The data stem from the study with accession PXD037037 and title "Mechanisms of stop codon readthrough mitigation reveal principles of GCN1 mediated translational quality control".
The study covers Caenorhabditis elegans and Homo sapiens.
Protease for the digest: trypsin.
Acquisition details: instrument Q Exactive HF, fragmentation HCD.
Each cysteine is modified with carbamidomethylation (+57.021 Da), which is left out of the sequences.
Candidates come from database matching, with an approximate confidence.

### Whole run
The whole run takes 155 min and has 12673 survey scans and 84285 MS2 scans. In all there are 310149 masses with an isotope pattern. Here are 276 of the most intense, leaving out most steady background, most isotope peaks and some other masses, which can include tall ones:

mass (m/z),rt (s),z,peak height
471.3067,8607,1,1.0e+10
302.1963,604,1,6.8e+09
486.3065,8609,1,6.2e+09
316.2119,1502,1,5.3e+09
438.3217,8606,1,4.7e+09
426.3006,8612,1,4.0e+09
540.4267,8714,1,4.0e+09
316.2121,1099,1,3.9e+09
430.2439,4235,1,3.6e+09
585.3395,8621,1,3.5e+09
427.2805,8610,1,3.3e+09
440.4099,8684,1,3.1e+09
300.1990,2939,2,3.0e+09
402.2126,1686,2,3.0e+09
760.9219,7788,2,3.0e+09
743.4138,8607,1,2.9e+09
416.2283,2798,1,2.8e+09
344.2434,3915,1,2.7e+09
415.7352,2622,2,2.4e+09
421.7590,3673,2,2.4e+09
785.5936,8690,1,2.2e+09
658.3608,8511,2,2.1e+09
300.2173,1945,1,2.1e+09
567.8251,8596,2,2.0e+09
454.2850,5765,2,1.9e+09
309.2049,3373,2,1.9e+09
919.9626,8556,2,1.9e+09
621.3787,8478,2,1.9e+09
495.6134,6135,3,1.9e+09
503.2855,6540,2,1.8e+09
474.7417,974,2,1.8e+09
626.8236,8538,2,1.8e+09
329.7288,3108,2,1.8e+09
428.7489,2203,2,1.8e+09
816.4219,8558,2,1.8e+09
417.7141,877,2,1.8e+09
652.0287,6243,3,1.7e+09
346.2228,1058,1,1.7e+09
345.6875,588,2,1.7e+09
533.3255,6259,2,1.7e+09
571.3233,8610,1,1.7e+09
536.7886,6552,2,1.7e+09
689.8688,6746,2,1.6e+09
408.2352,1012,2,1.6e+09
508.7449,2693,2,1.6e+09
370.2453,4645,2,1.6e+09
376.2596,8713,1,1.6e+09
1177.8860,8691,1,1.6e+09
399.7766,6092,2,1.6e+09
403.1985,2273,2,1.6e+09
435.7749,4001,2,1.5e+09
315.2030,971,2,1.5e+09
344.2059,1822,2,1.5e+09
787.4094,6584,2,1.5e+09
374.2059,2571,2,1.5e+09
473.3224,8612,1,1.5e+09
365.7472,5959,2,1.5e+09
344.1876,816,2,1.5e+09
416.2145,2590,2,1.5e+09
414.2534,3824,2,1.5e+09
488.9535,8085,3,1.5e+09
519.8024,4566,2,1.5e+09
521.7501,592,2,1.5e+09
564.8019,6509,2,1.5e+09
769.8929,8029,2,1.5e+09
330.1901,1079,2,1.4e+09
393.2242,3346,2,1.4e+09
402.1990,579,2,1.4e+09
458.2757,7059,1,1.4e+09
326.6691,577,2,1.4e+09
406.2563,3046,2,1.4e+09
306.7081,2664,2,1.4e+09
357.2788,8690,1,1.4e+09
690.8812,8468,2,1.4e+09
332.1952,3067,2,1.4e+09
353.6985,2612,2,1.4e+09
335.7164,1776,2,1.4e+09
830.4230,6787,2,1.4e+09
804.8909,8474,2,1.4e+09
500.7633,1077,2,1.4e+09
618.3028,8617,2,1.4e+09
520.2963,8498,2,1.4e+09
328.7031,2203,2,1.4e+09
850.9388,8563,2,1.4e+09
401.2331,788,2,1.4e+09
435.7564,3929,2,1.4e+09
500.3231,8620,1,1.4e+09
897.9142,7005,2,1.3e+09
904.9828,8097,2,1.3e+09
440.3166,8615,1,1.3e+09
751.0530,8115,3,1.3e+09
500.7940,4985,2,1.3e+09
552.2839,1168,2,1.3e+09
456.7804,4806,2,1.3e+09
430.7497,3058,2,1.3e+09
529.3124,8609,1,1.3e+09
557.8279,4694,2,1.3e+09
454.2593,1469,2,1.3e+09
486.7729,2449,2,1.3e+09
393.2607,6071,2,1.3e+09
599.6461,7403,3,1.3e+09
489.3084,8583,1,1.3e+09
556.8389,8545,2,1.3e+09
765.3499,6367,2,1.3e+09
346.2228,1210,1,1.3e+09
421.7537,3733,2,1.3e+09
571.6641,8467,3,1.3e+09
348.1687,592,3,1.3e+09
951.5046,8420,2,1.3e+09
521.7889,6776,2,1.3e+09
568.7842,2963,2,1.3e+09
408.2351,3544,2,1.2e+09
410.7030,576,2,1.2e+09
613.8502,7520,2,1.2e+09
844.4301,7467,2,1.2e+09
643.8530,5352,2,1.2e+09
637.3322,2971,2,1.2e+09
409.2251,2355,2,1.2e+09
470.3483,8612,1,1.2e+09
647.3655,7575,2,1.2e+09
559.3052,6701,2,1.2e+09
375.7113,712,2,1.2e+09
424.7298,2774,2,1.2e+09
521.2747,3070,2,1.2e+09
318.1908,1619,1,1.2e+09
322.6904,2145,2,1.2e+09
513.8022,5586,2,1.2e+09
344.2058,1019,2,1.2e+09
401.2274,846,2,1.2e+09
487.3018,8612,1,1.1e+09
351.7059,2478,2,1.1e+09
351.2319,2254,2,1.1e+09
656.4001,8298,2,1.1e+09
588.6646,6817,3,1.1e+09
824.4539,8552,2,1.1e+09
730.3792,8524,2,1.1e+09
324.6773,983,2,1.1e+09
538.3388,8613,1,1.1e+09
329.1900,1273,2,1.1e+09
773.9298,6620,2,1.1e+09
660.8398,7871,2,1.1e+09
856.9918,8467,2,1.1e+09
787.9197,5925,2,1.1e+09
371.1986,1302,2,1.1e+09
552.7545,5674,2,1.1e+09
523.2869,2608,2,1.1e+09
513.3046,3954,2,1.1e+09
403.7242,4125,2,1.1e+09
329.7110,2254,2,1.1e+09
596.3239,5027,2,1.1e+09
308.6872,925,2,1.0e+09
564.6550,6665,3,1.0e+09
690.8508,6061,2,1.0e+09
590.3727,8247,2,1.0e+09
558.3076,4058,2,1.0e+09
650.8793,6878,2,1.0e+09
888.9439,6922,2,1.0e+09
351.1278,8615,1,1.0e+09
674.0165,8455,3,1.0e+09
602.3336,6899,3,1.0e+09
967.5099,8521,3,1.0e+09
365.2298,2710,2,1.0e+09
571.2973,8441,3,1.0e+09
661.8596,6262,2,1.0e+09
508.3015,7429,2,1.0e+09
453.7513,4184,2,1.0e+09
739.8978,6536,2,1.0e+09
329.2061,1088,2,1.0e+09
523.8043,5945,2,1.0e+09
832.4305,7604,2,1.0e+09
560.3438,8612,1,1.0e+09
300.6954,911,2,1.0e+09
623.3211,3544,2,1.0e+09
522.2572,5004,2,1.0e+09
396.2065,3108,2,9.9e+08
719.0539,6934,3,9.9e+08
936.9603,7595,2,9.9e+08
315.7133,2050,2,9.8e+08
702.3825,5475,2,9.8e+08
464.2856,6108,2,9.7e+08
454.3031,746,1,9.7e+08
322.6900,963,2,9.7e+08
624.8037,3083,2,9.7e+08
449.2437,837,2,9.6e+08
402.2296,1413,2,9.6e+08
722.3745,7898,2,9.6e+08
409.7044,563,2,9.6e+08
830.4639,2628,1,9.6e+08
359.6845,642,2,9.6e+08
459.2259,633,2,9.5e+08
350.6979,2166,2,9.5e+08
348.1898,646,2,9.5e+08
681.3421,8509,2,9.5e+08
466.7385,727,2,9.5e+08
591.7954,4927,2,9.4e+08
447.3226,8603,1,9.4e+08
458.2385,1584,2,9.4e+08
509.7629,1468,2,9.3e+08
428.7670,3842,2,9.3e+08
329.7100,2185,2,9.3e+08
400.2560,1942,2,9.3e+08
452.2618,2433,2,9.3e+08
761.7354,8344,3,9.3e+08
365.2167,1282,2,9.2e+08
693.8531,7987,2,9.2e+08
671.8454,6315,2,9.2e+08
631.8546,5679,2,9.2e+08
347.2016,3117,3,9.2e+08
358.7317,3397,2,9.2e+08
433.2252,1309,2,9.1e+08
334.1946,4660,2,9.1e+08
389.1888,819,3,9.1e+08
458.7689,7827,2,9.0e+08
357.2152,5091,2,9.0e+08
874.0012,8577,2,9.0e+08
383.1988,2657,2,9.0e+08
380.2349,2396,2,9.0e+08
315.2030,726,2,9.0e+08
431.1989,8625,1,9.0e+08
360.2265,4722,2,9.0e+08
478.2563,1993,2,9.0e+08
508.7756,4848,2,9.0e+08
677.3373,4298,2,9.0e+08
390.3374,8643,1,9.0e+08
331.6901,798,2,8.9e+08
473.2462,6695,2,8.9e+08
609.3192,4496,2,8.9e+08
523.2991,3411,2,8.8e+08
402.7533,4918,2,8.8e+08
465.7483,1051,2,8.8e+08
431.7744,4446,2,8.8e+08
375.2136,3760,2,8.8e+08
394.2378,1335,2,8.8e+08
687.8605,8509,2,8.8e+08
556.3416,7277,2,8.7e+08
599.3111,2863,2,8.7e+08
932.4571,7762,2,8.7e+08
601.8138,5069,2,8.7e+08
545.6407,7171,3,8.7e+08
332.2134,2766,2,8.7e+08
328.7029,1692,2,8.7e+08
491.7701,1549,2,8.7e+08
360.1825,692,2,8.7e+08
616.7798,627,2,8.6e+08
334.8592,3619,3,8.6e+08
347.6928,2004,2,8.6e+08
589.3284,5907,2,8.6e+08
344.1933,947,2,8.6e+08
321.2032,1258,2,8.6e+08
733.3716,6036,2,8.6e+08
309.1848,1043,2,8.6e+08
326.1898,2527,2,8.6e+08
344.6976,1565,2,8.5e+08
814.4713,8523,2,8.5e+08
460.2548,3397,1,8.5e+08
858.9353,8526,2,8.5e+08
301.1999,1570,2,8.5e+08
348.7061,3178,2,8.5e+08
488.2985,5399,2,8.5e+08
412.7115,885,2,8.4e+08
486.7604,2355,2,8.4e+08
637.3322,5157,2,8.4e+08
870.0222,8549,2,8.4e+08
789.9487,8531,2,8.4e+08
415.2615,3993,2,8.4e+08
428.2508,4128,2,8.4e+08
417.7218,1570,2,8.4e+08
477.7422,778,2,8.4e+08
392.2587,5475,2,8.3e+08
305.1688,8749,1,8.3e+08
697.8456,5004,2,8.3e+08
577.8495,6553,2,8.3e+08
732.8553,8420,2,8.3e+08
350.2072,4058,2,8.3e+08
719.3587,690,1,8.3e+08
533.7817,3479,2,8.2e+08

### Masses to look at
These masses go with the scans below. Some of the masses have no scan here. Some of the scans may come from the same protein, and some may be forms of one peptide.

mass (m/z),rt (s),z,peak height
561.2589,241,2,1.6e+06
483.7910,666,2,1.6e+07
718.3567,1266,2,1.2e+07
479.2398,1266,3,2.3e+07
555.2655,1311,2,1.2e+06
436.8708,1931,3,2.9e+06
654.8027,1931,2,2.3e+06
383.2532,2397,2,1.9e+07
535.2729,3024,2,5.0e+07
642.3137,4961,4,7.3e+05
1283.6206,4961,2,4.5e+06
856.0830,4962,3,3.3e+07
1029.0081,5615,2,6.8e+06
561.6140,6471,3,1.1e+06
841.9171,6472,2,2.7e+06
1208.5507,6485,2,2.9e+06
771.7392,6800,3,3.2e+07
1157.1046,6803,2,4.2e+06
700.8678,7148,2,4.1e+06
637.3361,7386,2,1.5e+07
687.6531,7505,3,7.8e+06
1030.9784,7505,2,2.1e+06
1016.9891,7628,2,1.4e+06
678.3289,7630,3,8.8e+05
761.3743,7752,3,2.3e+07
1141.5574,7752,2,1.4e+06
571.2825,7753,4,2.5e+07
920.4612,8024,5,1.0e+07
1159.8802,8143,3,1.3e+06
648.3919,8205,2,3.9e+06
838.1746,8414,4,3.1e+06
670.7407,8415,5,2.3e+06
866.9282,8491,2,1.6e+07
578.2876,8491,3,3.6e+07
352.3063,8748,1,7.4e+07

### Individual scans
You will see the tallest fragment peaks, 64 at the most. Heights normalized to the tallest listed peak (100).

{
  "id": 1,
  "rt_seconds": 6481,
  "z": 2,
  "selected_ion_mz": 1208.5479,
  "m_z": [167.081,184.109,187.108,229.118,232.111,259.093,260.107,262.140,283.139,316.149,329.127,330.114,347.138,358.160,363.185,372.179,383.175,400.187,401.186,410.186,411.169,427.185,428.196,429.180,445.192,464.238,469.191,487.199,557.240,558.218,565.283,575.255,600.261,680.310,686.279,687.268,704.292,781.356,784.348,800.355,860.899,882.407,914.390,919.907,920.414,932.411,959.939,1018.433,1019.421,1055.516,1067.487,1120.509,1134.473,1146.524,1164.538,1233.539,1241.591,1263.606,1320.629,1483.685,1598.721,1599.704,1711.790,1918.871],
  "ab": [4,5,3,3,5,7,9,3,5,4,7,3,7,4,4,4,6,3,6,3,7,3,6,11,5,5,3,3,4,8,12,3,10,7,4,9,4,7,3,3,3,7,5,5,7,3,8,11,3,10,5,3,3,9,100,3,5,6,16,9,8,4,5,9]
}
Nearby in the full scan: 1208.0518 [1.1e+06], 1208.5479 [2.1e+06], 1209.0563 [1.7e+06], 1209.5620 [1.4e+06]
Assignment: QMSVEELDYGVPGQTTDTTTDK via the M+1 peak
Confidence in the match: 99%
Fragment matches: internal-SV 187.108; internal-VE 229.118; a2 232.111; internal-EE 259.093; b2 260.107; y2 262.140; internal-PGQ 283.139; internal-SVE 316.149; b3-H2O 329.127; b3-NH3 330.114; b3 347.138; internal-VEE 358.160; y3 363.185; internal-EEL 372.179; b4-H2O 428.196; b4-NH3 429.180; internal-SVEE 445.192; y4 464.238; b5-H2O 557.240; b5-NH3 558.218; y5 565.283; b5 575.255; internal-PGQTTD 600.261; y6 680.310; b6-H2O 686.279; b6-NH3 687.268; b6 704.292; y7 781.356; b7-NH3 800.355; y8 882.407; b8-H2O 914.390; b8 932.411; y10 1067.487; b10-H2O 1134.473; y11-H2O 1146.524; y11 1164.538; b11-H2O 1233.539; y12 1263.606; y13 1320.629; y14 1483.685; y15 1598.721; y16 1711.790

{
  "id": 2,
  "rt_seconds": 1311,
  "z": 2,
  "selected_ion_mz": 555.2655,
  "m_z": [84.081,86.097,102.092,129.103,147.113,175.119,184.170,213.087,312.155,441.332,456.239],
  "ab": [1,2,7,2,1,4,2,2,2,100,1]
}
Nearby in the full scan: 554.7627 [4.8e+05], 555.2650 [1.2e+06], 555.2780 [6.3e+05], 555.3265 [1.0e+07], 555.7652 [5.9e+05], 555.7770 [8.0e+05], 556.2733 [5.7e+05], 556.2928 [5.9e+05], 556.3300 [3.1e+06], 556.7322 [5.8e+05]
Assignment: no peptide assigned

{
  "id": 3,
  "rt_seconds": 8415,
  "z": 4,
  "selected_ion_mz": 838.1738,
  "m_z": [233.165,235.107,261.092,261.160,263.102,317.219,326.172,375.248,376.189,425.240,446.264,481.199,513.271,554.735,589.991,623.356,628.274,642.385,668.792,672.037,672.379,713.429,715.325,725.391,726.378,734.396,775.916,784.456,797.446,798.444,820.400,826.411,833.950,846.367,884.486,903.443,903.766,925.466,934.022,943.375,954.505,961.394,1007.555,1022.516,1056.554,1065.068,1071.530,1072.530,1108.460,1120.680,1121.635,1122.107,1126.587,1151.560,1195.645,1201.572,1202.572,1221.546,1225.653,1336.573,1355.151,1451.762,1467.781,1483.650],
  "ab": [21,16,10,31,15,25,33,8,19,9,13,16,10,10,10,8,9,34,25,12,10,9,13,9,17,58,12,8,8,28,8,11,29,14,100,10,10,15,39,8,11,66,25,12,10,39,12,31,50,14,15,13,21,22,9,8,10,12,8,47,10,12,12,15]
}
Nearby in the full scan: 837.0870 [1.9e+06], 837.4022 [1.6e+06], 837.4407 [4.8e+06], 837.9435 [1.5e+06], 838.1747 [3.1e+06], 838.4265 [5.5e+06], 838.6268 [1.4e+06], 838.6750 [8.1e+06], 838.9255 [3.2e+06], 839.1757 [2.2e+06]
Assignment: KPTADDSMDFLDFVTAKPDRSEVAAPVEVAK
Confidence in the match: 99%
Fragment matches: internal-FL-CO 233.165; internal-DF-CO 235.107; internal-FL 261.160; internal-DF 263.102; y3 317.219; internal-PVE 326.172; internal-DFL 376.189; internal-PVEV 425.240; y4 446.264; b9++ 481.199; b5 513.271; b10++ 554.735; y17+++ 589.991; y6 642.385; b12++ 668.792; y19+++ 672.037; y7 713.429; b7 715.325; y14-H2O++ 725.391; y14++ 734.396; y8 784.456; y15++ 798.444; y16++ 833.950; b8 846.367; y17++ 884.486; b25+++ 903.443; y18++ 934.022; b9-H2O 943.375; b9 961.394; y19++ 1007.555; y20-NH3++ 1056.554; y20++ 1065.068; b10 1108.460; b11 1221.546; b12 1336.573; y14 1467.781; b13 1483.650

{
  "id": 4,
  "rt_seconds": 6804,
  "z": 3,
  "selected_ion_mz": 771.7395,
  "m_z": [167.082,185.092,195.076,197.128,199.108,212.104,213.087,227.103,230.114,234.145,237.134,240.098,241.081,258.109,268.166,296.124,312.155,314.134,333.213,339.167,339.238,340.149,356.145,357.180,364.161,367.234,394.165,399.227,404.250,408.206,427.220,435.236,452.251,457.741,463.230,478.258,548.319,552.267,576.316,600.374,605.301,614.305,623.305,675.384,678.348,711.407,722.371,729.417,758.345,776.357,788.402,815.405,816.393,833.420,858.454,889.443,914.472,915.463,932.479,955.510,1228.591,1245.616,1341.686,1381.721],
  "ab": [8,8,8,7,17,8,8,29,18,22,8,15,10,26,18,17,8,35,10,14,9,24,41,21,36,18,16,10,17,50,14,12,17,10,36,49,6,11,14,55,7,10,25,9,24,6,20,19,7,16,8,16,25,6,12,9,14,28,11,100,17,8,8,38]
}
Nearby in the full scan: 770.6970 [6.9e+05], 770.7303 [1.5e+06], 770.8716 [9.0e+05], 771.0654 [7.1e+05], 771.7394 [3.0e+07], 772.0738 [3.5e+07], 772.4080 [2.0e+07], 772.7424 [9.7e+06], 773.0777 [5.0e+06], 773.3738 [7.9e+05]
Assignment: QEVLPEHVPSEIPEEPVAVSK
Confidence in the match: 99%
Fragment matches: internal-PS-H2O 167.082; internal-PS 185.092; internal-VP 197.128; internal-PE-CO 199.108; internal-PE 227.103; a2 230.114; y2 234.145; internal-HV 237.134; b2-H2O 240.098; b2-NH3 241.081; b2 258.109; internal-PVA 268.166; internal-PSE-H2O 296.124; internal-PSE 314.134; y3 333.213; b3-H2O 339.167; b3-NH3 340.149; internal-PEE 356.145; b3 357.180; internal-PEH 364.161; internal-PVAV 367.234; y4 404.250; b7-H2O++ 408.206; internal-PSEI 427.220; b4-H2O 452.251; b8-H2O++ 457.741; internal-PEHV 463.230; y9++ 478.258; internal-PEEPV 552.267; y6 600.374; b11-H2O++ 614.305; b11++ 623.305; b6-H2O 678.348; y7-H2O 711.407; y7 729.417; b7-H2O 815.405; b7-NH3 816.393; b7 833.420; y8 858.454; b8-H2O 914.472; b8-NH3 915.463; b8 932.479; y9 955.510; b11-NH3 1228.591; b11 1245.616; b12-NH3 1341.686; y13 1381.721

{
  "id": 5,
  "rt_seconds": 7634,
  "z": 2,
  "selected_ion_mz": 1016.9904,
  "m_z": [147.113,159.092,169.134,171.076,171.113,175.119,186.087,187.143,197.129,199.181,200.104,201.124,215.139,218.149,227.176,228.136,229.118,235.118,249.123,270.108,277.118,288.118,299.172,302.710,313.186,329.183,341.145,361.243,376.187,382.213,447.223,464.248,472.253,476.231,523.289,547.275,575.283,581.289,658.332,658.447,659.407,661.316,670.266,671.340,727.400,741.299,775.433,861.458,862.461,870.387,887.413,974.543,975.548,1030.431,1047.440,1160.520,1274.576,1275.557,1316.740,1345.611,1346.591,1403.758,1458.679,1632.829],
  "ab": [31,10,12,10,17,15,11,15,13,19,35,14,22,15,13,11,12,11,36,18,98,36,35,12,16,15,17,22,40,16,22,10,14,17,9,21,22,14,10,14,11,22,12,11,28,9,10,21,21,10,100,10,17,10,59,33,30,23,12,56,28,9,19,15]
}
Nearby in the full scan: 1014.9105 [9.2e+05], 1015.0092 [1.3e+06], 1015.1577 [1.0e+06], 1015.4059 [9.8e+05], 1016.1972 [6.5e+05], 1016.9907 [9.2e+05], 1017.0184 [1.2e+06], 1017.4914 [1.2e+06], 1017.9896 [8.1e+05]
Assignment: FEVAQIANLCPENAEEAK
Confidence in the match: 99%
Fragment matches: y1 147.113; internal-VA 171.113; internal-AN 186.087; internal-AQ 200.104; y2-NH3 201.124; y2 218.149; internal-NL 228.136; internal-EV 229.118; a2 249.123; b2 277.118; internal-VAQ 299.172; internal-AQI 313.186; y3-H2O 329.183; internal-PEN 341.145; b3 376.187; b4 447.223; y4 476.231; y5 547.275; b5 575.283; y6 661.316; internal-PENAEE 670.266; b6-NH3 671.340; y8-NH3 870.387; y8 887.413; y9-NH3 1030.431; y9 1047.440; y10 1160.520; y11 1274.576; y12 1345.611; y13 1458.679

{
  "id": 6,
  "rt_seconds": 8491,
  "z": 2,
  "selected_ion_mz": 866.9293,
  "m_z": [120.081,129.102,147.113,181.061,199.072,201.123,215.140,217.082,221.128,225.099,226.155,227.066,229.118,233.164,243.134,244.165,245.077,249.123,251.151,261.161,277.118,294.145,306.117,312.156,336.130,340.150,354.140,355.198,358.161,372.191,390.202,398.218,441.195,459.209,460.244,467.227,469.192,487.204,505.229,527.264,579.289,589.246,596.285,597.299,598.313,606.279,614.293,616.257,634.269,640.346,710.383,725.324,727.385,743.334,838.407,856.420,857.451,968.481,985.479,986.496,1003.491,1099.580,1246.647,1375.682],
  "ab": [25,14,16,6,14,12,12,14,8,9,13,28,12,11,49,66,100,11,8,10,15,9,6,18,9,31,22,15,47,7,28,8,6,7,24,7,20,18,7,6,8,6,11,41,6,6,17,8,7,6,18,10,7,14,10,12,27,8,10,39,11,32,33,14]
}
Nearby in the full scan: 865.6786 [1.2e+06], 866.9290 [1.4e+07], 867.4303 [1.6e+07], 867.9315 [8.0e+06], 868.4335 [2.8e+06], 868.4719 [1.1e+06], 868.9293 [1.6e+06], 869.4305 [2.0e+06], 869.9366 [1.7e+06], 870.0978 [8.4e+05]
Assignment: EDLEFLEFLHSEPK
Confidence in the match: 99%
Fragment matches: Imm-F 120.081; y1-H2O 129.102; y1 147.113; internal-DL-CO 201.123; internal-LE-CO 215.140; a2 217.082; internal-HS 225.099; y2-H2O 226.155; b2-H2O 227.066; internal-DL 229.118; internal-FL-CO 233.164; internal-LE 243.134; y2 244.165; b2 245.077; internal-EF-CO 249.123; internal-LH 251.151; internal-FL 261.161; internal-EF 277.118; internal-HSE-H2O 336.130; b3-H2O 340.150; internal-HSE 354.140; y3-H2O 355.198; b3 358.161; internal-LEF-H2O 372.191; internal-LEF 390.202; internal-FLH 398.218; a4 459.209; y4 460.244; internal-LHSE 467.227; b4-H2O 469.192; b4 487.204; internal-DLEF 505.229; internal-EFLH 527.264; y5-H2O 579.289; y5 597.299; a5 606.279; b5-H2O 616.257; b5 634.269; y6 710.383; y7 857.451; y8-H2O 968.481; y8 986.496; y9 1099.580; y10 1246.647; y11 1375.682

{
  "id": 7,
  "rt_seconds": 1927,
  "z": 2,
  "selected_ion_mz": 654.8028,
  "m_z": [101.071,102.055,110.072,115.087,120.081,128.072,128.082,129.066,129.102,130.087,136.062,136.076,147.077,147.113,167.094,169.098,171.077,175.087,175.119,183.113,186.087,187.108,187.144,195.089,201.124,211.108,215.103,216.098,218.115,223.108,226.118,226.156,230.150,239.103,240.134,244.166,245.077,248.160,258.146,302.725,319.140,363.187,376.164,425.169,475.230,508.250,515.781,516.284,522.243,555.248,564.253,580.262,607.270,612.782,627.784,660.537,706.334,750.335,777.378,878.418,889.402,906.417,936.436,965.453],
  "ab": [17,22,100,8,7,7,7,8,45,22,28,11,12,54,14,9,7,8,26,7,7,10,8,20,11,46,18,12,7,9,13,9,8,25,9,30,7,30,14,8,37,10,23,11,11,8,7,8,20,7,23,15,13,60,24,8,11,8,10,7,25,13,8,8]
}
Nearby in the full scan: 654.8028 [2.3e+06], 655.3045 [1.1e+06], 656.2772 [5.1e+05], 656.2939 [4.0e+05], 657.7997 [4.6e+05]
Assignment: VDESTAVTSEN(deam)R
Confidence in the match: 85%
Fragment matches: Imm-E 102.055; y1 175.119; a2 187.108; b2 215.103; y5 607.270; y6 706.334; y7 777.378; y8 878.418; y9 965.453

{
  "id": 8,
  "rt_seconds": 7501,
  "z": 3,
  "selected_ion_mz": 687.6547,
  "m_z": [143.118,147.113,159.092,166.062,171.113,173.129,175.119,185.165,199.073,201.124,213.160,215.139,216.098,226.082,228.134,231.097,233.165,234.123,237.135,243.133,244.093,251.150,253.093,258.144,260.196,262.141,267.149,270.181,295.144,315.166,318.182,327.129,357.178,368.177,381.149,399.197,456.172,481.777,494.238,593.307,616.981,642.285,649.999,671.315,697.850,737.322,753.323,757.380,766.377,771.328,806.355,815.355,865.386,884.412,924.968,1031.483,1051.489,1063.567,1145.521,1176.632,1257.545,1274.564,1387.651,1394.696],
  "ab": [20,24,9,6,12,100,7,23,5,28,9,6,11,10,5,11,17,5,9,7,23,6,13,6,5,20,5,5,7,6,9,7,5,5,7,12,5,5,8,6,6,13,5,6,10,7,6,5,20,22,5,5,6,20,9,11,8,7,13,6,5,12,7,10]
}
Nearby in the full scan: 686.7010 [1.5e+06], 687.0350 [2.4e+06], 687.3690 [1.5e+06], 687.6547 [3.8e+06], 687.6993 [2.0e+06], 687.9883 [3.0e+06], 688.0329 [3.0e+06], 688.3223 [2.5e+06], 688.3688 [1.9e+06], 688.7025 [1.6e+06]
Assignment: SLNETELENFLENEHDK
Confidence in the match: 99%
Fragment matches: y1 147.113; a2 173.129; b2 201.124; internal-EL-CO 215.139; internal-NE-CO 216.098; internal-NE-H2O 226.082; internal-LN 228.134; internal-ET 231.097; internal-EL 243.133; internal-NE 244.093; internal-HD 253.093; y2 262.141; b3 315.166; internal-LNE 357.178; y3 399.197; y5 642.285; y6-H2O 753.323; y6 771.328; y14-NH3++ 865.386; y7 884.412; y8 1031.483; y9 1145.521; y10-NH3 1257.545; y10 1274.564; y11 1387.651

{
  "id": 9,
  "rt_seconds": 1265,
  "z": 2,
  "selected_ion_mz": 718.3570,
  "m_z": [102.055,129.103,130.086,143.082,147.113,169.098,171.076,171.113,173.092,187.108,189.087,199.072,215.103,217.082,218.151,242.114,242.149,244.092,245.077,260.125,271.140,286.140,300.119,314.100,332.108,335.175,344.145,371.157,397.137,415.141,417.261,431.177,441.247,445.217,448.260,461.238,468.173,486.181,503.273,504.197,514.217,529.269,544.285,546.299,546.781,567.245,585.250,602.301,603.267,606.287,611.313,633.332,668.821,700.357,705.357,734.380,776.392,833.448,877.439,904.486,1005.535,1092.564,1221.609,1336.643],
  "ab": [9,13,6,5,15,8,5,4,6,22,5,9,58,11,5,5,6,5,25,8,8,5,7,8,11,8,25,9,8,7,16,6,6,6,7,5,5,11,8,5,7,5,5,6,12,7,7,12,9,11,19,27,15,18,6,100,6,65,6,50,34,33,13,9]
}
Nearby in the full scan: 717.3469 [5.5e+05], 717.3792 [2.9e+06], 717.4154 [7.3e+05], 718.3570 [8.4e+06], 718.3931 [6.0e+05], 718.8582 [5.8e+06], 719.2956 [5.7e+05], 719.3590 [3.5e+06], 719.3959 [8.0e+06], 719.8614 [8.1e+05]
Against scan 7, the neutral mass is about 127.11 Da heavier. The peaks in common include that scan's b2. Shifted by that mass: scan 7's y5 to 734.380 (y6 here), y6 to 833.448 (y7 here), y7 to 904.486 (y8 here), y8 to 1005.535 (y9 here), y9 to 1092.564 (y10 here).
Assignment: VDESTAVTSENRK
Confidence in the match: 99%
Fragment matches: Imm-E 102.055; y1-H2O 129.103; y1-NH3 130.086; y1 147.113; internal-ST-H2O 171.076; internal-AV 171.113; internal-TA 173.092; a2 187.108; internal-ST 189.087; internal-ES-H2O 199.072; b2 215.103; internal-ES 217.082; internal-STA-H2O 242.114; internal-EN 244.092; internal-DE 245.077; internal-STA 260.125; internal-DES-H2O 314.100; internal-DES 332.108; b3 344.145; y3 417.261; b4 431.177; y9++ 503.273; b5-H2O 514.217; y4-NH3 529.269; y4 546.299; y10++ 546.781; b6-H2O 585.250; y11-H2O++ 602.301; b6 603.267; y11++ 611.313; y5 633.332; y12++ 668.821; y6 734.380; y7 833.448; y8 904.486; y9 1005.535; y10 1092.564; y11 1221.609; y12 1336.643

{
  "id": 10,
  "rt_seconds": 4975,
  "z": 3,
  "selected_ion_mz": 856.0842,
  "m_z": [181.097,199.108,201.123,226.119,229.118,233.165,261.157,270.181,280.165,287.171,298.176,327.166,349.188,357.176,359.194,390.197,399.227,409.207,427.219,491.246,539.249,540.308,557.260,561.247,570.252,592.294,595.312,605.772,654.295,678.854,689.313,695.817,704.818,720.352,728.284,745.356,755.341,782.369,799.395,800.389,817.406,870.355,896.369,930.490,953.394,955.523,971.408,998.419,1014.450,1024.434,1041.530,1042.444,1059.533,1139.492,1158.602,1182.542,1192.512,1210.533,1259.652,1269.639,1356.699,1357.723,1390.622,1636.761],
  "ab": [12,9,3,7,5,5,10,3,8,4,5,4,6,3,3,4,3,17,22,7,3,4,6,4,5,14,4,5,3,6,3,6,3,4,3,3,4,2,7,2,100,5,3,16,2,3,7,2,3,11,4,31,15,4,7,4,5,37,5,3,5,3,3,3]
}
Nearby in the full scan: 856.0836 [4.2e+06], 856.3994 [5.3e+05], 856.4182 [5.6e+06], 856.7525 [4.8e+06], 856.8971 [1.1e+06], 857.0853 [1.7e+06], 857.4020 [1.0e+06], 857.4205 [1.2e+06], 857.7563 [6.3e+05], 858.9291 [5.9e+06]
Assignment: GSGISESHDTAPAPTVEIPQTTEGGK
Confidence in the match: 99%
Fragment matches: internal-PT-H2O 181.097; internal-PT 199.108; internal-IS 201.123; internal-PQ 226.119; internal-VE 229.118; y3 261.157; internal-PTV-H2O 280.165; internal-PTV 298.176; internal-PQT 327.166; y4 390.197; y8++ 409.207; internal-PTVE 427.219; y5 491.246; internal-PQTTE 557.260; b12-H2O++ 561.247; b12++ 570.252; y6 592.294; internal-PAPTVE 595.312; b13++ 605.772; b14++ 654.295; y13++ 678.854; b15-H2O++ 695.817; b15++ 704.818; y7 720.352; b16-H2O++ 745.356; y8-H2O 799.395; y8 817.406; b9 870.355; y9 930.490; b10-H2O 953.394; b10 971.408; a11 1014.450; b11-H2O 1024.434; y10-H2O 1041.530; b11 1042.444; y10 1059.533; b12 1139.492; y11 1158.602; a13 1182.542; b13 1210.533; y12 1259.652; y13 1356.699; b15-H2O 1390.622

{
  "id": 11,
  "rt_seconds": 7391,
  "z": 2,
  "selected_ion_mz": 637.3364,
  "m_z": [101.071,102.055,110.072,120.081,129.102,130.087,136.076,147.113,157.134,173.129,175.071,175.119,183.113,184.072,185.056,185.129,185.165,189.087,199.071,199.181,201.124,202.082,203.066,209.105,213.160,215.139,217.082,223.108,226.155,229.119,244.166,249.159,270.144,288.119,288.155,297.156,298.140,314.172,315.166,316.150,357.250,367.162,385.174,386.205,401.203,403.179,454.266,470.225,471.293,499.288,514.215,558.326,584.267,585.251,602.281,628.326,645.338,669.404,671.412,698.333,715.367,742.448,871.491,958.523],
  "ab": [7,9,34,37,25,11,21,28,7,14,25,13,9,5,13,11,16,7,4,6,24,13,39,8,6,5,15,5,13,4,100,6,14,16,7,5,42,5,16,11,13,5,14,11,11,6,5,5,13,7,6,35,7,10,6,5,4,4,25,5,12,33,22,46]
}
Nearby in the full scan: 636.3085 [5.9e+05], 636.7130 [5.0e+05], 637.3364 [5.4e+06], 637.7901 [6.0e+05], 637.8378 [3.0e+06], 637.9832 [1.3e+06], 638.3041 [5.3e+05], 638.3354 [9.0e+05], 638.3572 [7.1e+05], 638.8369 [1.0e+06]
Assignment: DSLSEAISNLPK
Confidence in the match: 99%
Fragment matches: Imm-E 102.055; y1-H2O 129.102; y1-NH3 130.087; y1 147.113; internal-AI-CO 157.134; internal-SL-CO 173.129; a2 175.071; internal-SL-H2O 183.113; internal-SN-H2O 184.072; b2-H2O 185.056; internal-AI 185.129; internal-SE-CO 189.087; internal-SE-H2O 199.071; internal-SL 201.124; internal-SN 202.082; b2 203.066; internal-SE 217.082; y2-H2O 226.155; y2 244.166; internal-SEA 288.119; a3 288.155; internal-ISN-H2O 297.156; b3-H2O 298.140; internal-EAI 314.172; internal-ISN 315.166; b3 316.150; y3 357.250; b4-H2O 385.174; internal-AISN 386.205; internal-LSEA 401.203; b4 403.179; y4-NH3 454.266; y4 471.293; b5-H2O 514.215; y5 558.326; b6-H2O 585.251; precursor-H2O++ 628.326; y6 671.412; b7-H2O 698.333; y7 742.448; y8 871.491; y9 958.523

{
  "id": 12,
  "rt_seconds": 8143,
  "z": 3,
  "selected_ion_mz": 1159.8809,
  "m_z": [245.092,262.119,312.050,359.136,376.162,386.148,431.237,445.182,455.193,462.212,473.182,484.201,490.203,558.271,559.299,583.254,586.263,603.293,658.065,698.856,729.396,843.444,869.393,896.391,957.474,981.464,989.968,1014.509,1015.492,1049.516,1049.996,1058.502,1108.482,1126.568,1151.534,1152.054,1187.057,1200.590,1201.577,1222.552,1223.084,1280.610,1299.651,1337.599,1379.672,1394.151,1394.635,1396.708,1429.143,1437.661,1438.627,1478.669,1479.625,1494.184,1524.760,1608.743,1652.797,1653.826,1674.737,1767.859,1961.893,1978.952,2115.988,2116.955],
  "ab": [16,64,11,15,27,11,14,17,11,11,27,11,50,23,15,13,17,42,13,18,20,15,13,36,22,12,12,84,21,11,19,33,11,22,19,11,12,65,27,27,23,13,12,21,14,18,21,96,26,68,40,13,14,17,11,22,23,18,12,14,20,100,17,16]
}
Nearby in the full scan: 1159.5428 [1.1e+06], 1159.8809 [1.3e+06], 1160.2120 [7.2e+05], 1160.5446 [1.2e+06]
Assignment: NFNNISIDDAAWHPNDQQPVWGNNGLQQQR via the M+1 peak
Confidence in the match: 99%
Fragment matches: b2-NH3 245.092; b2 262.119; b3-NH3 359.136; b3 376.162; y3 431.237; a4 462.212; b4-NH3 473.182; b4 490.203; y4 559.299; b5-NH3 586.263; b5 603.293; y12++ 698.856; y6 729.396; y7 843.444; y8 957.474; y17-NH3++ 981.464; y17++ 989.968; y9 1014.509; y18-H2O++ 1049.516; y18-NH3++ 1049.996; y18++ 1058.502; y19++ 1151.534; y20++ 1187.057; y10 1200.590; y11 1299.651; y23++ 1337.599; y12-NH3 1379.672; y24++ 1394.151; b25-NH3++ 1394.635; y12 1396.708; y25-NH3++ 1429.143; y25++ 1437.661; y26++ 1494.184; y13 1524.760; y14 1652.797; y15 1767.859; y17-NH3 1961.893; y17 1978.952; y18 2115.988

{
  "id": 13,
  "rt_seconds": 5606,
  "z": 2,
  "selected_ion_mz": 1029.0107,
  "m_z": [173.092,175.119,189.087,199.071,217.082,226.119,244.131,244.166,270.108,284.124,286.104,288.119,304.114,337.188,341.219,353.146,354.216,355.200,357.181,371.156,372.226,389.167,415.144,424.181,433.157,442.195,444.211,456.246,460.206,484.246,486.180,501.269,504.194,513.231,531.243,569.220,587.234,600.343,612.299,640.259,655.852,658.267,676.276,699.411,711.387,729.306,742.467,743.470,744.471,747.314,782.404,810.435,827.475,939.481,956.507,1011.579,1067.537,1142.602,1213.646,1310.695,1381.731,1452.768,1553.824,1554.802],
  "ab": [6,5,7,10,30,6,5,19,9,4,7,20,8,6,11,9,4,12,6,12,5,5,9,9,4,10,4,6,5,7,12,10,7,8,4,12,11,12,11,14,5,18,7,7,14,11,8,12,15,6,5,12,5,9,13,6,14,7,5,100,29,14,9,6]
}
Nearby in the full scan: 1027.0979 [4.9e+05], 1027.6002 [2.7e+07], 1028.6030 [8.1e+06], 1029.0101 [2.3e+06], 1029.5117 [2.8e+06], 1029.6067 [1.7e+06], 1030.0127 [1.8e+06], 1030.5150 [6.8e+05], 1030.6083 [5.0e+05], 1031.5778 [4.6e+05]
Assignment: SESEATAAPASVEQVVEQPK
Confidence in the match: 99%
Fragment matches: internal-AT 173.092; a2 189.087; b2-H2O 199.071; b2 217.082; internal-QP 226.119; internal-ATA 244.131; y2 244.166; internal-SEA-H2O 270.108; b3-H2O 286.104; internal-SEA 288.119; b3 304.114; y3-H2O 354.216; y3-NH3 355.200; y3 372.226; internal-SEAT 389.167; b4-H2O 415.144; b4 433.157; internal-SVEQ 444.211; internal-VEQV 456.246; y4-NH3 484.246; b5-H2O 486.180; y4 501.269; b5 504.194; b6-H2O 587.234; y5 600.343; internal-PASVEQ 612.299; y12++ 655.852; b7-H2O 658.267; b7 676.276; y6 699.411; b8-H2O 729.306; b8 747.314; y7-NH3 810.435; y7 827.475; y8-NH3 939.481; y8 956.507; y10 1142.602; y11 1213.646; y12 1310.695; y13 1381.731; y14 1452.768; y15 1553.824

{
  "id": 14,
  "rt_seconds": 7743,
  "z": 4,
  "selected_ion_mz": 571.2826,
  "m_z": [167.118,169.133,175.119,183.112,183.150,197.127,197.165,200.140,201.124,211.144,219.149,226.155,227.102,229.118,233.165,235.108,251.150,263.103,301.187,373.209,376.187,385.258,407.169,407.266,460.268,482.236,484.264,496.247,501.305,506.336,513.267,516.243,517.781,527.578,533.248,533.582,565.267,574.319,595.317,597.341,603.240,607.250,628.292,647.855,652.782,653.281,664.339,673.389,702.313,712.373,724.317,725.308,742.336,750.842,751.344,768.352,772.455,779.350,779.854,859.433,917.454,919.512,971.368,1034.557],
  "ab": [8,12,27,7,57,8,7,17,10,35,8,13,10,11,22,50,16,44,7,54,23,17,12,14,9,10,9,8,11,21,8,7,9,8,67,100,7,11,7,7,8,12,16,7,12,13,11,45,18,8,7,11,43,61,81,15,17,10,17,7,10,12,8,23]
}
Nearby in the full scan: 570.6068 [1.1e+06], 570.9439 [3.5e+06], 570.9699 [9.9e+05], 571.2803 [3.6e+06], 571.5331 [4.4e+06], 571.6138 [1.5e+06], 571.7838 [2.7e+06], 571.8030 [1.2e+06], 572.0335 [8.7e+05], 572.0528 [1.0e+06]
Assignment: KPTADDNMDFLDFVTAKPEK
Confidence in the match: 99%
Fragment matches: b2 226.155; internal-TAK 301.187; y3 373.209; internal-DFL 376.187; y8++ 460.268; b5-NH3 496.247; y4 501.305; b5 513.267; y9++ 517.781; y10++ 574.319; b6 628.292; y11++ 647.855; y6 673.389; b7-H2O 724.317; b7-NH3 725.308; b7 742.336; y7 772.455; y8 919.512; b9-NH3 971.368; y9 1034.557

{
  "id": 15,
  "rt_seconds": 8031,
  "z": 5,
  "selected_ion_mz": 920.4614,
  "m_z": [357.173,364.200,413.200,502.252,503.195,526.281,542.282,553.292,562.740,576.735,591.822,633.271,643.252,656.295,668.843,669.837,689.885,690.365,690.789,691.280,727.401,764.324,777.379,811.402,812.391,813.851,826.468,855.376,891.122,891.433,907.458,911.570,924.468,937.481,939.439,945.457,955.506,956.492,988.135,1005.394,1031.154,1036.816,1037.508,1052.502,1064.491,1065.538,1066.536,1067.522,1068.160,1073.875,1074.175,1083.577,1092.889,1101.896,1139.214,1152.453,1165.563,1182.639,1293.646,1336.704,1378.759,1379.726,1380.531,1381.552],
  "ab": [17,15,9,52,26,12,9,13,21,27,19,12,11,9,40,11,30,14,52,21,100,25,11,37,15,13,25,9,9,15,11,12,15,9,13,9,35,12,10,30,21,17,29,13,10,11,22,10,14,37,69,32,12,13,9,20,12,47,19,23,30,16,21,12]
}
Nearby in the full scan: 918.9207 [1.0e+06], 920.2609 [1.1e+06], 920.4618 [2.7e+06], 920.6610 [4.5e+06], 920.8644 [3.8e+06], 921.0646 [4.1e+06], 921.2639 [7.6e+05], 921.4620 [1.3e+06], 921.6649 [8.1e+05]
Assignment: RPTADDSM(ox)DFLDFVTAKPEKPEQVVEEQPVVQEVPKPEEK via the M+1 peak
Confidence in the match: 85%
Fragment matches: internal-EQV 357.173; y6++ 364.200; y4 502.252; b9++ 503.195; y9++ 542.282; b10++ 576.735; y10++ 591.822; b11++ 633.271; b6 656.295; y12++ 689.885; b12++ 690.789; y6 727.401; b13++ 764.324; b14++ 813.851; y7 826.468; b15-H2O++ 855.376; y23+++ 891.122; precursor-CH4SO^5 907.458; y8-H2O 937.481; y8 955.506; b26+++ 988.135; b9 1005.394; b27+++ 1031.154; y9-H2O 1065.538; y9-NH3 1066.536; y9 1083.577; b30+++ 1139.214; b10 1152.453; y10 1182.639; y12 1378.759

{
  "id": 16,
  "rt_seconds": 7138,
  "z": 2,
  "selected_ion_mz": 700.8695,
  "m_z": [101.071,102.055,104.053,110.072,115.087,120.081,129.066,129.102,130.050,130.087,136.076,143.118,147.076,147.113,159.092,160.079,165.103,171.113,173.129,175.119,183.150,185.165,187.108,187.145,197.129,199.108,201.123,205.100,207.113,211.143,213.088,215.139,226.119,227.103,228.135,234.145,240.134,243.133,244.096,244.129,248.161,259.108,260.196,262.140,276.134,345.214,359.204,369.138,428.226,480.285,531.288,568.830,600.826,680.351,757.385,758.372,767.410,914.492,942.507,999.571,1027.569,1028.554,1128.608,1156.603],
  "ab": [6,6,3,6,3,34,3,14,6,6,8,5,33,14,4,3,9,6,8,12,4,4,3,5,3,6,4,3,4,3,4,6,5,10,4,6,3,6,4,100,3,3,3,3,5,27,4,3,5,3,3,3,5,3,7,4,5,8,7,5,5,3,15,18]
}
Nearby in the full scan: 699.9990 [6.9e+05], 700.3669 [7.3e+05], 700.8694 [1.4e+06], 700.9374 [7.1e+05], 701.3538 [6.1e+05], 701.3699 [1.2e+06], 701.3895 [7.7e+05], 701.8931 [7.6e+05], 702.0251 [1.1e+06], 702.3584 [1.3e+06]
Assignment: FQQEQLFFVSK
Confidence in the match: 90%
Fragment matches: Imm-Q 101.071; Imm-E 102.055; Imm-F 120.081; y1-H2O 129.102; y1-NH3 130.087; y1 147.113; y2 234.145; b2-NH3 259.108; b2 276.134; y4 480.285

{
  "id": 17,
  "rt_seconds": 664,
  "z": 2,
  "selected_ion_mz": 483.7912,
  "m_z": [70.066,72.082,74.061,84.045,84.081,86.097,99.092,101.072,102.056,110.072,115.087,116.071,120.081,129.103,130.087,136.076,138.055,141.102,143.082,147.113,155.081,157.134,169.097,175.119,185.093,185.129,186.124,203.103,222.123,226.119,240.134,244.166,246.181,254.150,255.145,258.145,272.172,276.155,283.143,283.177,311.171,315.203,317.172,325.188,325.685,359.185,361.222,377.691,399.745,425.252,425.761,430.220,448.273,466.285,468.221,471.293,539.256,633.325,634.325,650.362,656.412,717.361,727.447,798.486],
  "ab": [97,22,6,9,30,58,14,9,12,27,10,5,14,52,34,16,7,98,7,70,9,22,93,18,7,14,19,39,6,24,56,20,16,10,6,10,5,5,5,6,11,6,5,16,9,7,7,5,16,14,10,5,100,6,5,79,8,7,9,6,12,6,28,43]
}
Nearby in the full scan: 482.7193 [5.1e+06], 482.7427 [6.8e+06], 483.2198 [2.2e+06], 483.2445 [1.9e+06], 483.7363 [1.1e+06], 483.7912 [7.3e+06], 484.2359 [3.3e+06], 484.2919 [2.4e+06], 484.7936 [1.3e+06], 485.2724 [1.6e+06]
Assignment: APARPVVEK
Confidence in the match: 60%
Fragment matches: Imm-P 70.066; Imm-V 72.082; Imm-E-H2O 84.045; Imm-K-NH3 84.081; Imm-E 102.056; y1-H2O 129.103; y1-NH3 130.087; a2 141.102; y1 147.113; b2 169.097; b3-H2O 222.123; b3 240.134; y2-H2O 258.145; y2 276.155; y7++ 399.745; y8++ 448.273; y6 727.447; y7 798.486

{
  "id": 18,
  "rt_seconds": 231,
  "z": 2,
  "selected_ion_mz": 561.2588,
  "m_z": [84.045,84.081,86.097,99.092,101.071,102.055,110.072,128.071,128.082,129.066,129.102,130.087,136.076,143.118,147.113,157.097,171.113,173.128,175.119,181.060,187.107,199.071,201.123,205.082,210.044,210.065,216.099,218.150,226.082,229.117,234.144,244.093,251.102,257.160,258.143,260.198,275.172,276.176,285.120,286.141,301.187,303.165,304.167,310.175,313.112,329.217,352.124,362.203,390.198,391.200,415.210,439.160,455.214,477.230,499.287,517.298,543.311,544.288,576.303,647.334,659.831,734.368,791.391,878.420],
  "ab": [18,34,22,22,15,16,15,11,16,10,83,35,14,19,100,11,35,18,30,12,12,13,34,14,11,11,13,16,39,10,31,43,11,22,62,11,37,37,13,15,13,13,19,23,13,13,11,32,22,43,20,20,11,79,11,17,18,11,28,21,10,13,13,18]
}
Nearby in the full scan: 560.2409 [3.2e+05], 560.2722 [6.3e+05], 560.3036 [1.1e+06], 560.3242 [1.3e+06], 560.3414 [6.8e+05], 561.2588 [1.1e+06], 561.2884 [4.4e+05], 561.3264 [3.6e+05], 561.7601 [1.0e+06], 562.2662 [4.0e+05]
Assignment: ENSGSAVN(deam)GSAK
Confidence in the match: 99%
Fragment matches: Imm-E-H2O 84.045; Imm-K-NH3 84.081; a1 102.055; y1-H2O 129.102; y1-NH3 130.087; y1 147.113; y2-NH3 201.123; a2 216.099; y2 218.150; b2-H2O 226.082; b2 244.093; internal-SAV 258.143; internal-AVN(deam) 286.141; b3-H2O 313.112; y4 362.203; y5 477.230; y6 576.303; y7 647.334; y8 734.368; y9 791.391; y10 878.420

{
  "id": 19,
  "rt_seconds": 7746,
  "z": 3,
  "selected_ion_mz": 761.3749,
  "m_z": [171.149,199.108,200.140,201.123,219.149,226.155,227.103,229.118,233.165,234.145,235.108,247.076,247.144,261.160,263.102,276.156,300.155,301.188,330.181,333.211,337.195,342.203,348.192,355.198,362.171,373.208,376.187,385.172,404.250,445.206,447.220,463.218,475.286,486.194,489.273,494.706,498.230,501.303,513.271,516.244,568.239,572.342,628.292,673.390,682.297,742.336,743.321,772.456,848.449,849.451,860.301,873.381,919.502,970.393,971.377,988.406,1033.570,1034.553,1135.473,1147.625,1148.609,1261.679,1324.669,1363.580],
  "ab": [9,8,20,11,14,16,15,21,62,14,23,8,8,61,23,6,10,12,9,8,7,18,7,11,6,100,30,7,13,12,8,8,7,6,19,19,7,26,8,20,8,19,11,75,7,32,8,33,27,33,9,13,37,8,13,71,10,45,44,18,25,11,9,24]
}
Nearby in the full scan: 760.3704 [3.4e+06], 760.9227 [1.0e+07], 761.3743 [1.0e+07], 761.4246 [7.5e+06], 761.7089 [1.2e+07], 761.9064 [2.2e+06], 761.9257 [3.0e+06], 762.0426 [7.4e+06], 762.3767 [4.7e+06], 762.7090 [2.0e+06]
The same neutral mass as scan 14, at another charge and at about the same time. Recurring here: scan 14's b5, b6, b7, y3, y4, y6, y7 and y9.
Assignment: KPTADDNMDFLDFVTAKPEK
Confidence in the match: 99%
Fragment matches: internal-PT 199.108; internal-AK 200.140; internal-VT 201.123; internal-FV-CO 219.149; b2 226.155; internal-PE 227.103; internal-LD 229.118; internal-DF-CO 235.108; internal-MD 247.076; internal-FV 247.144; internal-DF 263.102; y2 276.156; internal-TAK 301.188; internal-FVT-H2O 330.181; y6++ 337.195; internal-FVT 348.192; y3-H2O 355.198; internal-DFV 362.171; y3 373.208; internal-DFL 376.187; internal-PTAD 385.172; internal-DFVT 463.218; b9-NH3++ 486.194; b9++ 494.706; y4 501.303; b5 513.271; b10++ 568.239; y5 572.342; b6 628.292; y6 673.390; b12++ 682.297; b7 742.336; y7 772.456; b8 873.381; b9-H2O 970.393; b9-NH3 971.377; b9 988.406; y9 1034.553; b10 1135.473; y10 1147.625; b12 1363.580
Apparently also in the isolation window: FLIDLASGGTAAAVSK, 2+, precursor 760.92. Ions: y2 234.145; b2 261.160; y3 333.211; y4 404.250; y5 475.286; b4 489.273; y10 848.449

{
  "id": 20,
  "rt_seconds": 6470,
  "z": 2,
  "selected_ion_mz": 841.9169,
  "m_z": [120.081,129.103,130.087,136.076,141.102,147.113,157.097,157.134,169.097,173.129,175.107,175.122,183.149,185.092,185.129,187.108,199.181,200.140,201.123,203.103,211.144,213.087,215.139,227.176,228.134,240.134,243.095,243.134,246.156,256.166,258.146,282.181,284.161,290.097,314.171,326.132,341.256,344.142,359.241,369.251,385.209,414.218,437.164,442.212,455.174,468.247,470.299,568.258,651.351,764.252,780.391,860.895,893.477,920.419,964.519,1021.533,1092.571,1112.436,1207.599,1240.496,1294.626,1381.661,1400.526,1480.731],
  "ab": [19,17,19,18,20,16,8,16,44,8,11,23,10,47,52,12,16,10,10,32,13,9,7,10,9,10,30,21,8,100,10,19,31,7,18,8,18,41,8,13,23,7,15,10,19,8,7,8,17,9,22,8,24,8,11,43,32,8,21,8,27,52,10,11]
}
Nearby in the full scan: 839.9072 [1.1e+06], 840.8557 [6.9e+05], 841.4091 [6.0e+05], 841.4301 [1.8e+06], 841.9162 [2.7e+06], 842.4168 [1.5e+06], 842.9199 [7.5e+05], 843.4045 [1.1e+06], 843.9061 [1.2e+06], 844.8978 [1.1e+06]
Assignment: TTVSSDAGAIEYELAR
Confidence in the match: 99%
Fragment matches: Imm-Y 136.076; a2 175.107; y1 175.122; b2-H2O 185.092; b2 203.103; y2 246.156; b3-H2O 284.161; internal-SSD 290.097; internal-AIE 314.171; y3 359.241; y5 651.351; y6 780.391; y7 893.477; y8 964.519; y9 1021.533; y10 1092.571; y11 1207.599; y12 1294.626; y13 1381.661; y14 1480.731

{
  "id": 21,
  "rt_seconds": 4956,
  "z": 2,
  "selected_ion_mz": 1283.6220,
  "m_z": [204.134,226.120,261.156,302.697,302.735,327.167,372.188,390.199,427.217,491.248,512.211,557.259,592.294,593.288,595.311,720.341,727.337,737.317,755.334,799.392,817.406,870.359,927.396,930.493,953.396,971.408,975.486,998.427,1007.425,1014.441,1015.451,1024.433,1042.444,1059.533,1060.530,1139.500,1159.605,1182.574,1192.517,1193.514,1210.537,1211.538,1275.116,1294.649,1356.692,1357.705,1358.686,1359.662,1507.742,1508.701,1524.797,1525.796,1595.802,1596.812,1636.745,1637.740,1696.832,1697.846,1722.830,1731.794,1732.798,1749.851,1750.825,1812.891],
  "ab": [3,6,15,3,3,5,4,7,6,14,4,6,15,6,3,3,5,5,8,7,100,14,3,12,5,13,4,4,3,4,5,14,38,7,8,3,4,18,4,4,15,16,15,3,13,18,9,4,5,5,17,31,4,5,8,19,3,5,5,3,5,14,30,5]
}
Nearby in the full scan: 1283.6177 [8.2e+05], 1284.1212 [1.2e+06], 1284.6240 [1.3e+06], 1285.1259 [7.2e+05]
Same neutral mass as scan 10, in a different charge state and at about the same time. Shared peaks include scan 10's y3, y4, y5, y6, y8, y9, y10 and y13.
Assignment: GSGISESHDTAPAPTVEIPQTTEGGK
Confidence in the match: 99%
Fragment matches: y2 204.134; internal-PQ 226.120; y3 261.156; internal-PQT 327.167; y4-H2O 372.188; y4 390.199; internal-PTVE 427.217; y5 491.248; internal-PQTTE 557.259; y6 592.294; internal-PAPTVE 595.311; a8 727.337; b8-H2O 737.317; b8 755.334; y8-H2O 799.392; y8 817.406; b9 870.359; y9 930.493; b10-H2O 953.396; b10 971.408; b11-H2O 1024.433; b11 1042.444; y10 1059.533; y10 M+1 1060.530; b12 1139.500; b13-H2O 1192.517; b13-H2O M+1 1193.514; b13 1210.537; b13 M+1 1211.538; precursor-NH3++ 1275.116; y13 1356.692; y13 M+1 1357.705; y15 1524.797; y15 M+1 1525.796; b17 1636.745

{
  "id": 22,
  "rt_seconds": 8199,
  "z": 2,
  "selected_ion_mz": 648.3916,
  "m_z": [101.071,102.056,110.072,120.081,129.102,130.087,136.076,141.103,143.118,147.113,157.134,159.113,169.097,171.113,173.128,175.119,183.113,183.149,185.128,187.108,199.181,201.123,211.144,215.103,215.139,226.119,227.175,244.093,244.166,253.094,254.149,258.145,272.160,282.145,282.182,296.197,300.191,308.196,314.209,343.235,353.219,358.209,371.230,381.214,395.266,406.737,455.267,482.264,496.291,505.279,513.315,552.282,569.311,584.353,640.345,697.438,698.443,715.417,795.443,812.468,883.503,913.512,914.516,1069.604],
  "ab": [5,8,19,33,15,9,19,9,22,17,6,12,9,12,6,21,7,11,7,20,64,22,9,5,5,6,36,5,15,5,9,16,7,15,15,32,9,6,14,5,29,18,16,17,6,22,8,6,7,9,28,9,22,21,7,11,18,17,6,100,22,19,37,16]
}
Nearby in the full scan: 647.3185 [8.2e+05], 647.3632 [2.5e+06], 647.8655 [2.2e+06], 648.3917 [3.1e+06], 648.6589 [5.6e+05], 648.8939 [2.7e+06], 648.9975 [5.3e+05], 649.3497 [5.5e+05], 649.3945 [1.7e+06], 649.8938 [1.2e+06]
Assignment: ILSVAPPLFNPK
Confidence in the match: 50%
Lower-ranked matches: LLSVAPPLFNPK, probability 50%
Mass alone cannot separate the I and L versions.
Fragment matches for the leading candidate: Imm-F 120.081; y1-H2O 129.102; y1-NH3 130.087; internal-AP-CO 141.103; internal-VA-CO 143.118; y1 147.113; internal-SV-CO 159.113; internal-AP 169.097; internal-VA 171.113; internal-LS-CO 173.128; internal-LS-H2O 183.113; internal-PL-CO 183.149; internal-SV 187.108; a2 199.181; internal-LS 201.123; internal-PL 211.144; b2 227.175; y2 244.166; internal-SVA 258.145; internal-LSV-H2O 282.182; b3-H2O 296.197; internal-LSV 300.191; internal-PPL 308.196; b3 314.209; y3 358.209; internal-LSVA 371.230; b4-H2O 395.266; y7++ 406.737; internal-PPLF 455.267; y4 505.279; internal-PPLFN 569.311; y6 715.417; y7-NH3 795.443; y7 812.468; y8 883.503; y10 1069.604

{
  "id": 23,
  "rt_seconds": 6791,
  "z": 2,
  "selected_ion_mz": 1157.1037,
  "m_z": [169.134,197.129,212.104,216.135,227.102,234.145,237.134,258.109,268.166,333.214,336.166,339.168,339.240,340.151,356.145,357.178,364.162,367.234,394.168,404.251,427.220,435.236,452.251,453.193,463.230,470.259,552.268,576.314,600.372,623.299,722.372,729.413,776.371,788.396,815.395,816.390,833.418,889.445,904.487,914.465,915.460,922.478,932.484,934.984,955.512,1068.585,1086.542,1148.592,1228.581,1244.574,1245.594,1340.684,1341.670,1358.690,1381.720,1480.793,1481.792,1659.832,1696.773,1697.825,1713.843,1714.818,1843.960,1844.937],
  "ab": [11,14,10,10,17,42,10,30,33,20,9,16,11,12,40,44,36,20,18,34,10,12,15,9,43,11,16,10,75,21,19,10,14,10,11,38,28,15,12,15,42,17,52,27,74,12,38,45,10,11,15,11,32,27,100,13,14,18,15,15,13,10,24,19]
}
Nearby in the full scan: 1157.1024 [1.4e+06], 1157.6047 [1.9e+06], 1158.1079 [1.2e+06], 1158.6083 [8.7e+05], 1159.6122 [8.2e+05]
The same neutral mass as scan 4, in a different charge state and at about the same time. The peaks in common include that scan's b8, y2, y3, y4, y6, y7, y9 and y13.
Assignment: QEVLPEHVPSEIPEEPVAVSK
Confidence in the match: 99%
Fragment matches: internal-VP-CO 169.134; internal-VP 197.129; y2-H2O 216.135; internal-PE 227.102; y2 234.145; internal-HV 237.134; b2 258.109; internal-PVA 268.166; y3 333.214; b3-H2O 339.168; b3-NH3 340.151; internal-PEE 356.145; b3 357.178; internal-PEH 364.162; internal-PVAV 367.234; y4 404.251; internal-PSEI 427.220; b4-H2O 452.251; internal-PEHV 463.230; b4 470.259; internal-PEEPV 552.268; y6 600.372; y7 729.413; b7-H2O 815.395; b7-NH3 816.390; b7 833.418; a8 904.487; b8-H2O 914.465; b8-NH3 915.460; y17++ 922.478; b8 932.484; y9 955.512; y10 1068.585; precursor-NH3++ 1148.592; b11-NH3 1228.581; b12-H2O 1340.684; b12-NH3 1341.670; b12 1358.690; y13 1381.720; y14 1480.793; y14 M+1 1481.792; b15 1713.843; y17 1843.960

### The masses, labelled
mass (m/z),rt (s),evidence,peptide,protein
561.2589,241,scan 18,ENSGSAVN(deam)GSAK,Nucleolar protein 16 (A0A4V0IJD5)
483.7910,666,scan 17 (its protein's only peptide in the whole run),APARPVVEK (uncertain),"Glycosyltransferase family 92 protein (Q9XX05), if the peptide is right (rests on one peptide)"
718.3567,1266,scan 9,VDESTAVTSENRK,Nucleolar protein 16 (A0A4V0IJD5)
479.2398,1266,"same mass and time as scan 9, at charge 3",VDESTAVTSENRK,Nucleolar protein 16 (A0A4V0IJD5)
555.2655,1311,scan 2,unassigned,-
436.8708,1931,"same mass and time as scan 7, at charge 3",VDESTAVTSEN(deam)R,Nucleolar protein 16 (A0A4V0IJD5)
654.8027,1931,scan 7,VDESTAVTSEN(deam)R,Nucleolar protein 16 (A0A4V0IJD5)
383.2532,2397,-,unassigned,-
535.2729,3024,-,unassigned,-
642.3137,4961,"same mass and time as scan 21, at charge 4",GSGISESHDTAPAPTVEIPQTTEGGK,Nucleolar protein 16 (A0A4V0IJD5)
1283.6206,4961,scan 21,GSGISESHDTAPAPTVEIPQTTEGGK,Nucleolar protein 16 (A0A4V0IJD5)
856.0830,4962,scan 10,GSGISESHDTAPAPTVEIPQTTEGGK,Nucleolar protein 16 (A0A4V0IJD5)
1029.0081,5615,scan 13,SESEATAAPASVEQVVEQPK,Nucleolar protein 16 (A0A4V0IJD5)
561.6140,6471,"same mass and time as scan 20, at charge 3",TTVSSDAGAIEYELAR,maph-1.1
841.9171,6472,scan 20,TTVSSDAGAIEYELAR,maph-1.1
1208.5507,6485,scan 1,QMSVEELDYGVPGQTTDTTTDK via the M+1 peak,Nucleolar protein 16 (A0A4V0IJD5)
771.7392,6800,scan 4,QEVLPEHVPSEIPEEPVAVSK,Nucleolar protein 16 (A0A4V0IJD5)
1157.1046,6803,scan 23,QEVLPEHVPSEIPEEPVAVSK,Nucleolar protein 16 (A0A4V0IJD5)
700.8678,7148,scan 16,FQQEQLFFVSK,Uncharacterized protein (Q21713)
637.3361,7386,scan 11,DSLSEAISNLPK,Uncharacterized protein (Q21713)
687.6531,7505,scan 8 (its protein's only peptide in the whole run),SLNETELENFLENEHDK,Major facilitator superfamily (MFS) profile domain-containing protein (G5EC34) (rests on one peptide)
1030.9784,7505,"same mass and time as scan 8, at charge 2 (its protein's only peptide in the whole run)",SLNETELENFLENEHDK,Major facilitator superfamily (MFS) profile domain-containing protein (G5EC34) (rests on one peptide)
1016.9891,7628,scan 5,FEVAQIANLCPENAEEAK,rpb-4
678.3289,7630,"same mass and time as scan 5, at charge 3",FEVAQIANLCPENAEEAK,rpb-4
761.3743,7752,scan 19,KPTADDNMDFLDFVTAKPEK,Nucleolar protein 16 (A0A4V0IJD5)
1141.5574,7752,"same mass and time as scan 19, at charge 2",KPTADDNMDFLDFVTAKPEK,Nucleolar protein 16 (A0A4V0IJD5)
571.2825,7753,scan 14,KPTADDNMDFLDFVTAKPEK,Nucleolar protein 16 (A0A4V0IJD5)
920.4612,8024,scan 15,RPTADDSM(ox)DFLDFVTAKPEKPEQVVEEQPVVQEVPKPEEK via the M+1 peak,Nucleolar protein 16 (A0A4V0IJD5)
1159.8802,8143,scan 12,NFNNISIDDAAWHPNDQQPVWGNNGLQQQR via the M+1 peak,ain-1
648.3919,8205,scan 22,ILSVAPPLFNPK (I or L uncertain),maph-1.1
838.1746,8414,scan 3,KPTADDSMDFLDFVTAKPDRSEVAAPVEVAK,Nucleolar protein 16 (A0A4V0IJD5)
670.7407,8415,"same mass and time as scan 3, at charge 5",KPTADDSMDFLDFVTAKPDRSEVAAPVEVAK,Nucleolar protein 16 (A0A4V0IJD5)
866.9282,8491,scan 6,EDLEFLEFLHSEPK,Nucleolar protein 16 (A0A4V0IJD5)
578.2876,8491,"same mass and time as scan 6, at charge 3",EDLEFLEFLHSEPK,Nucleolar protein 16 (A0A4V0IJD5)
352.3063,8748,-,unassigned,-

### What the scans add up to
- Scans 1, 3, 4, 6, 7, 9, 10, 13, 14, 15, 18, 19, 21 and 23: 11 peptides of Nucleolar protein 16 (CELE_F49E2.5, A0A4V0IJD5). These scans cover residues 223-242, 448-491, 567-606, 671-691, 794-807, 819-838, 983-1008, 1016-1027 and 1029-1050 of its 1285 residues.
- Scans 11 and 16: 2 peptides of Uncharacterized protein (CELE_R04D3.3, Q21713). These scans cover residues 135-145 and 204-215 of its 430 residues.
- Scans 20 and 22: 2 peptides of Microtubule-associated protein homolog maph-1.1 (maph-1.1, P91859). These scans cover residues 109-120 and 859-874 of its 878 residues.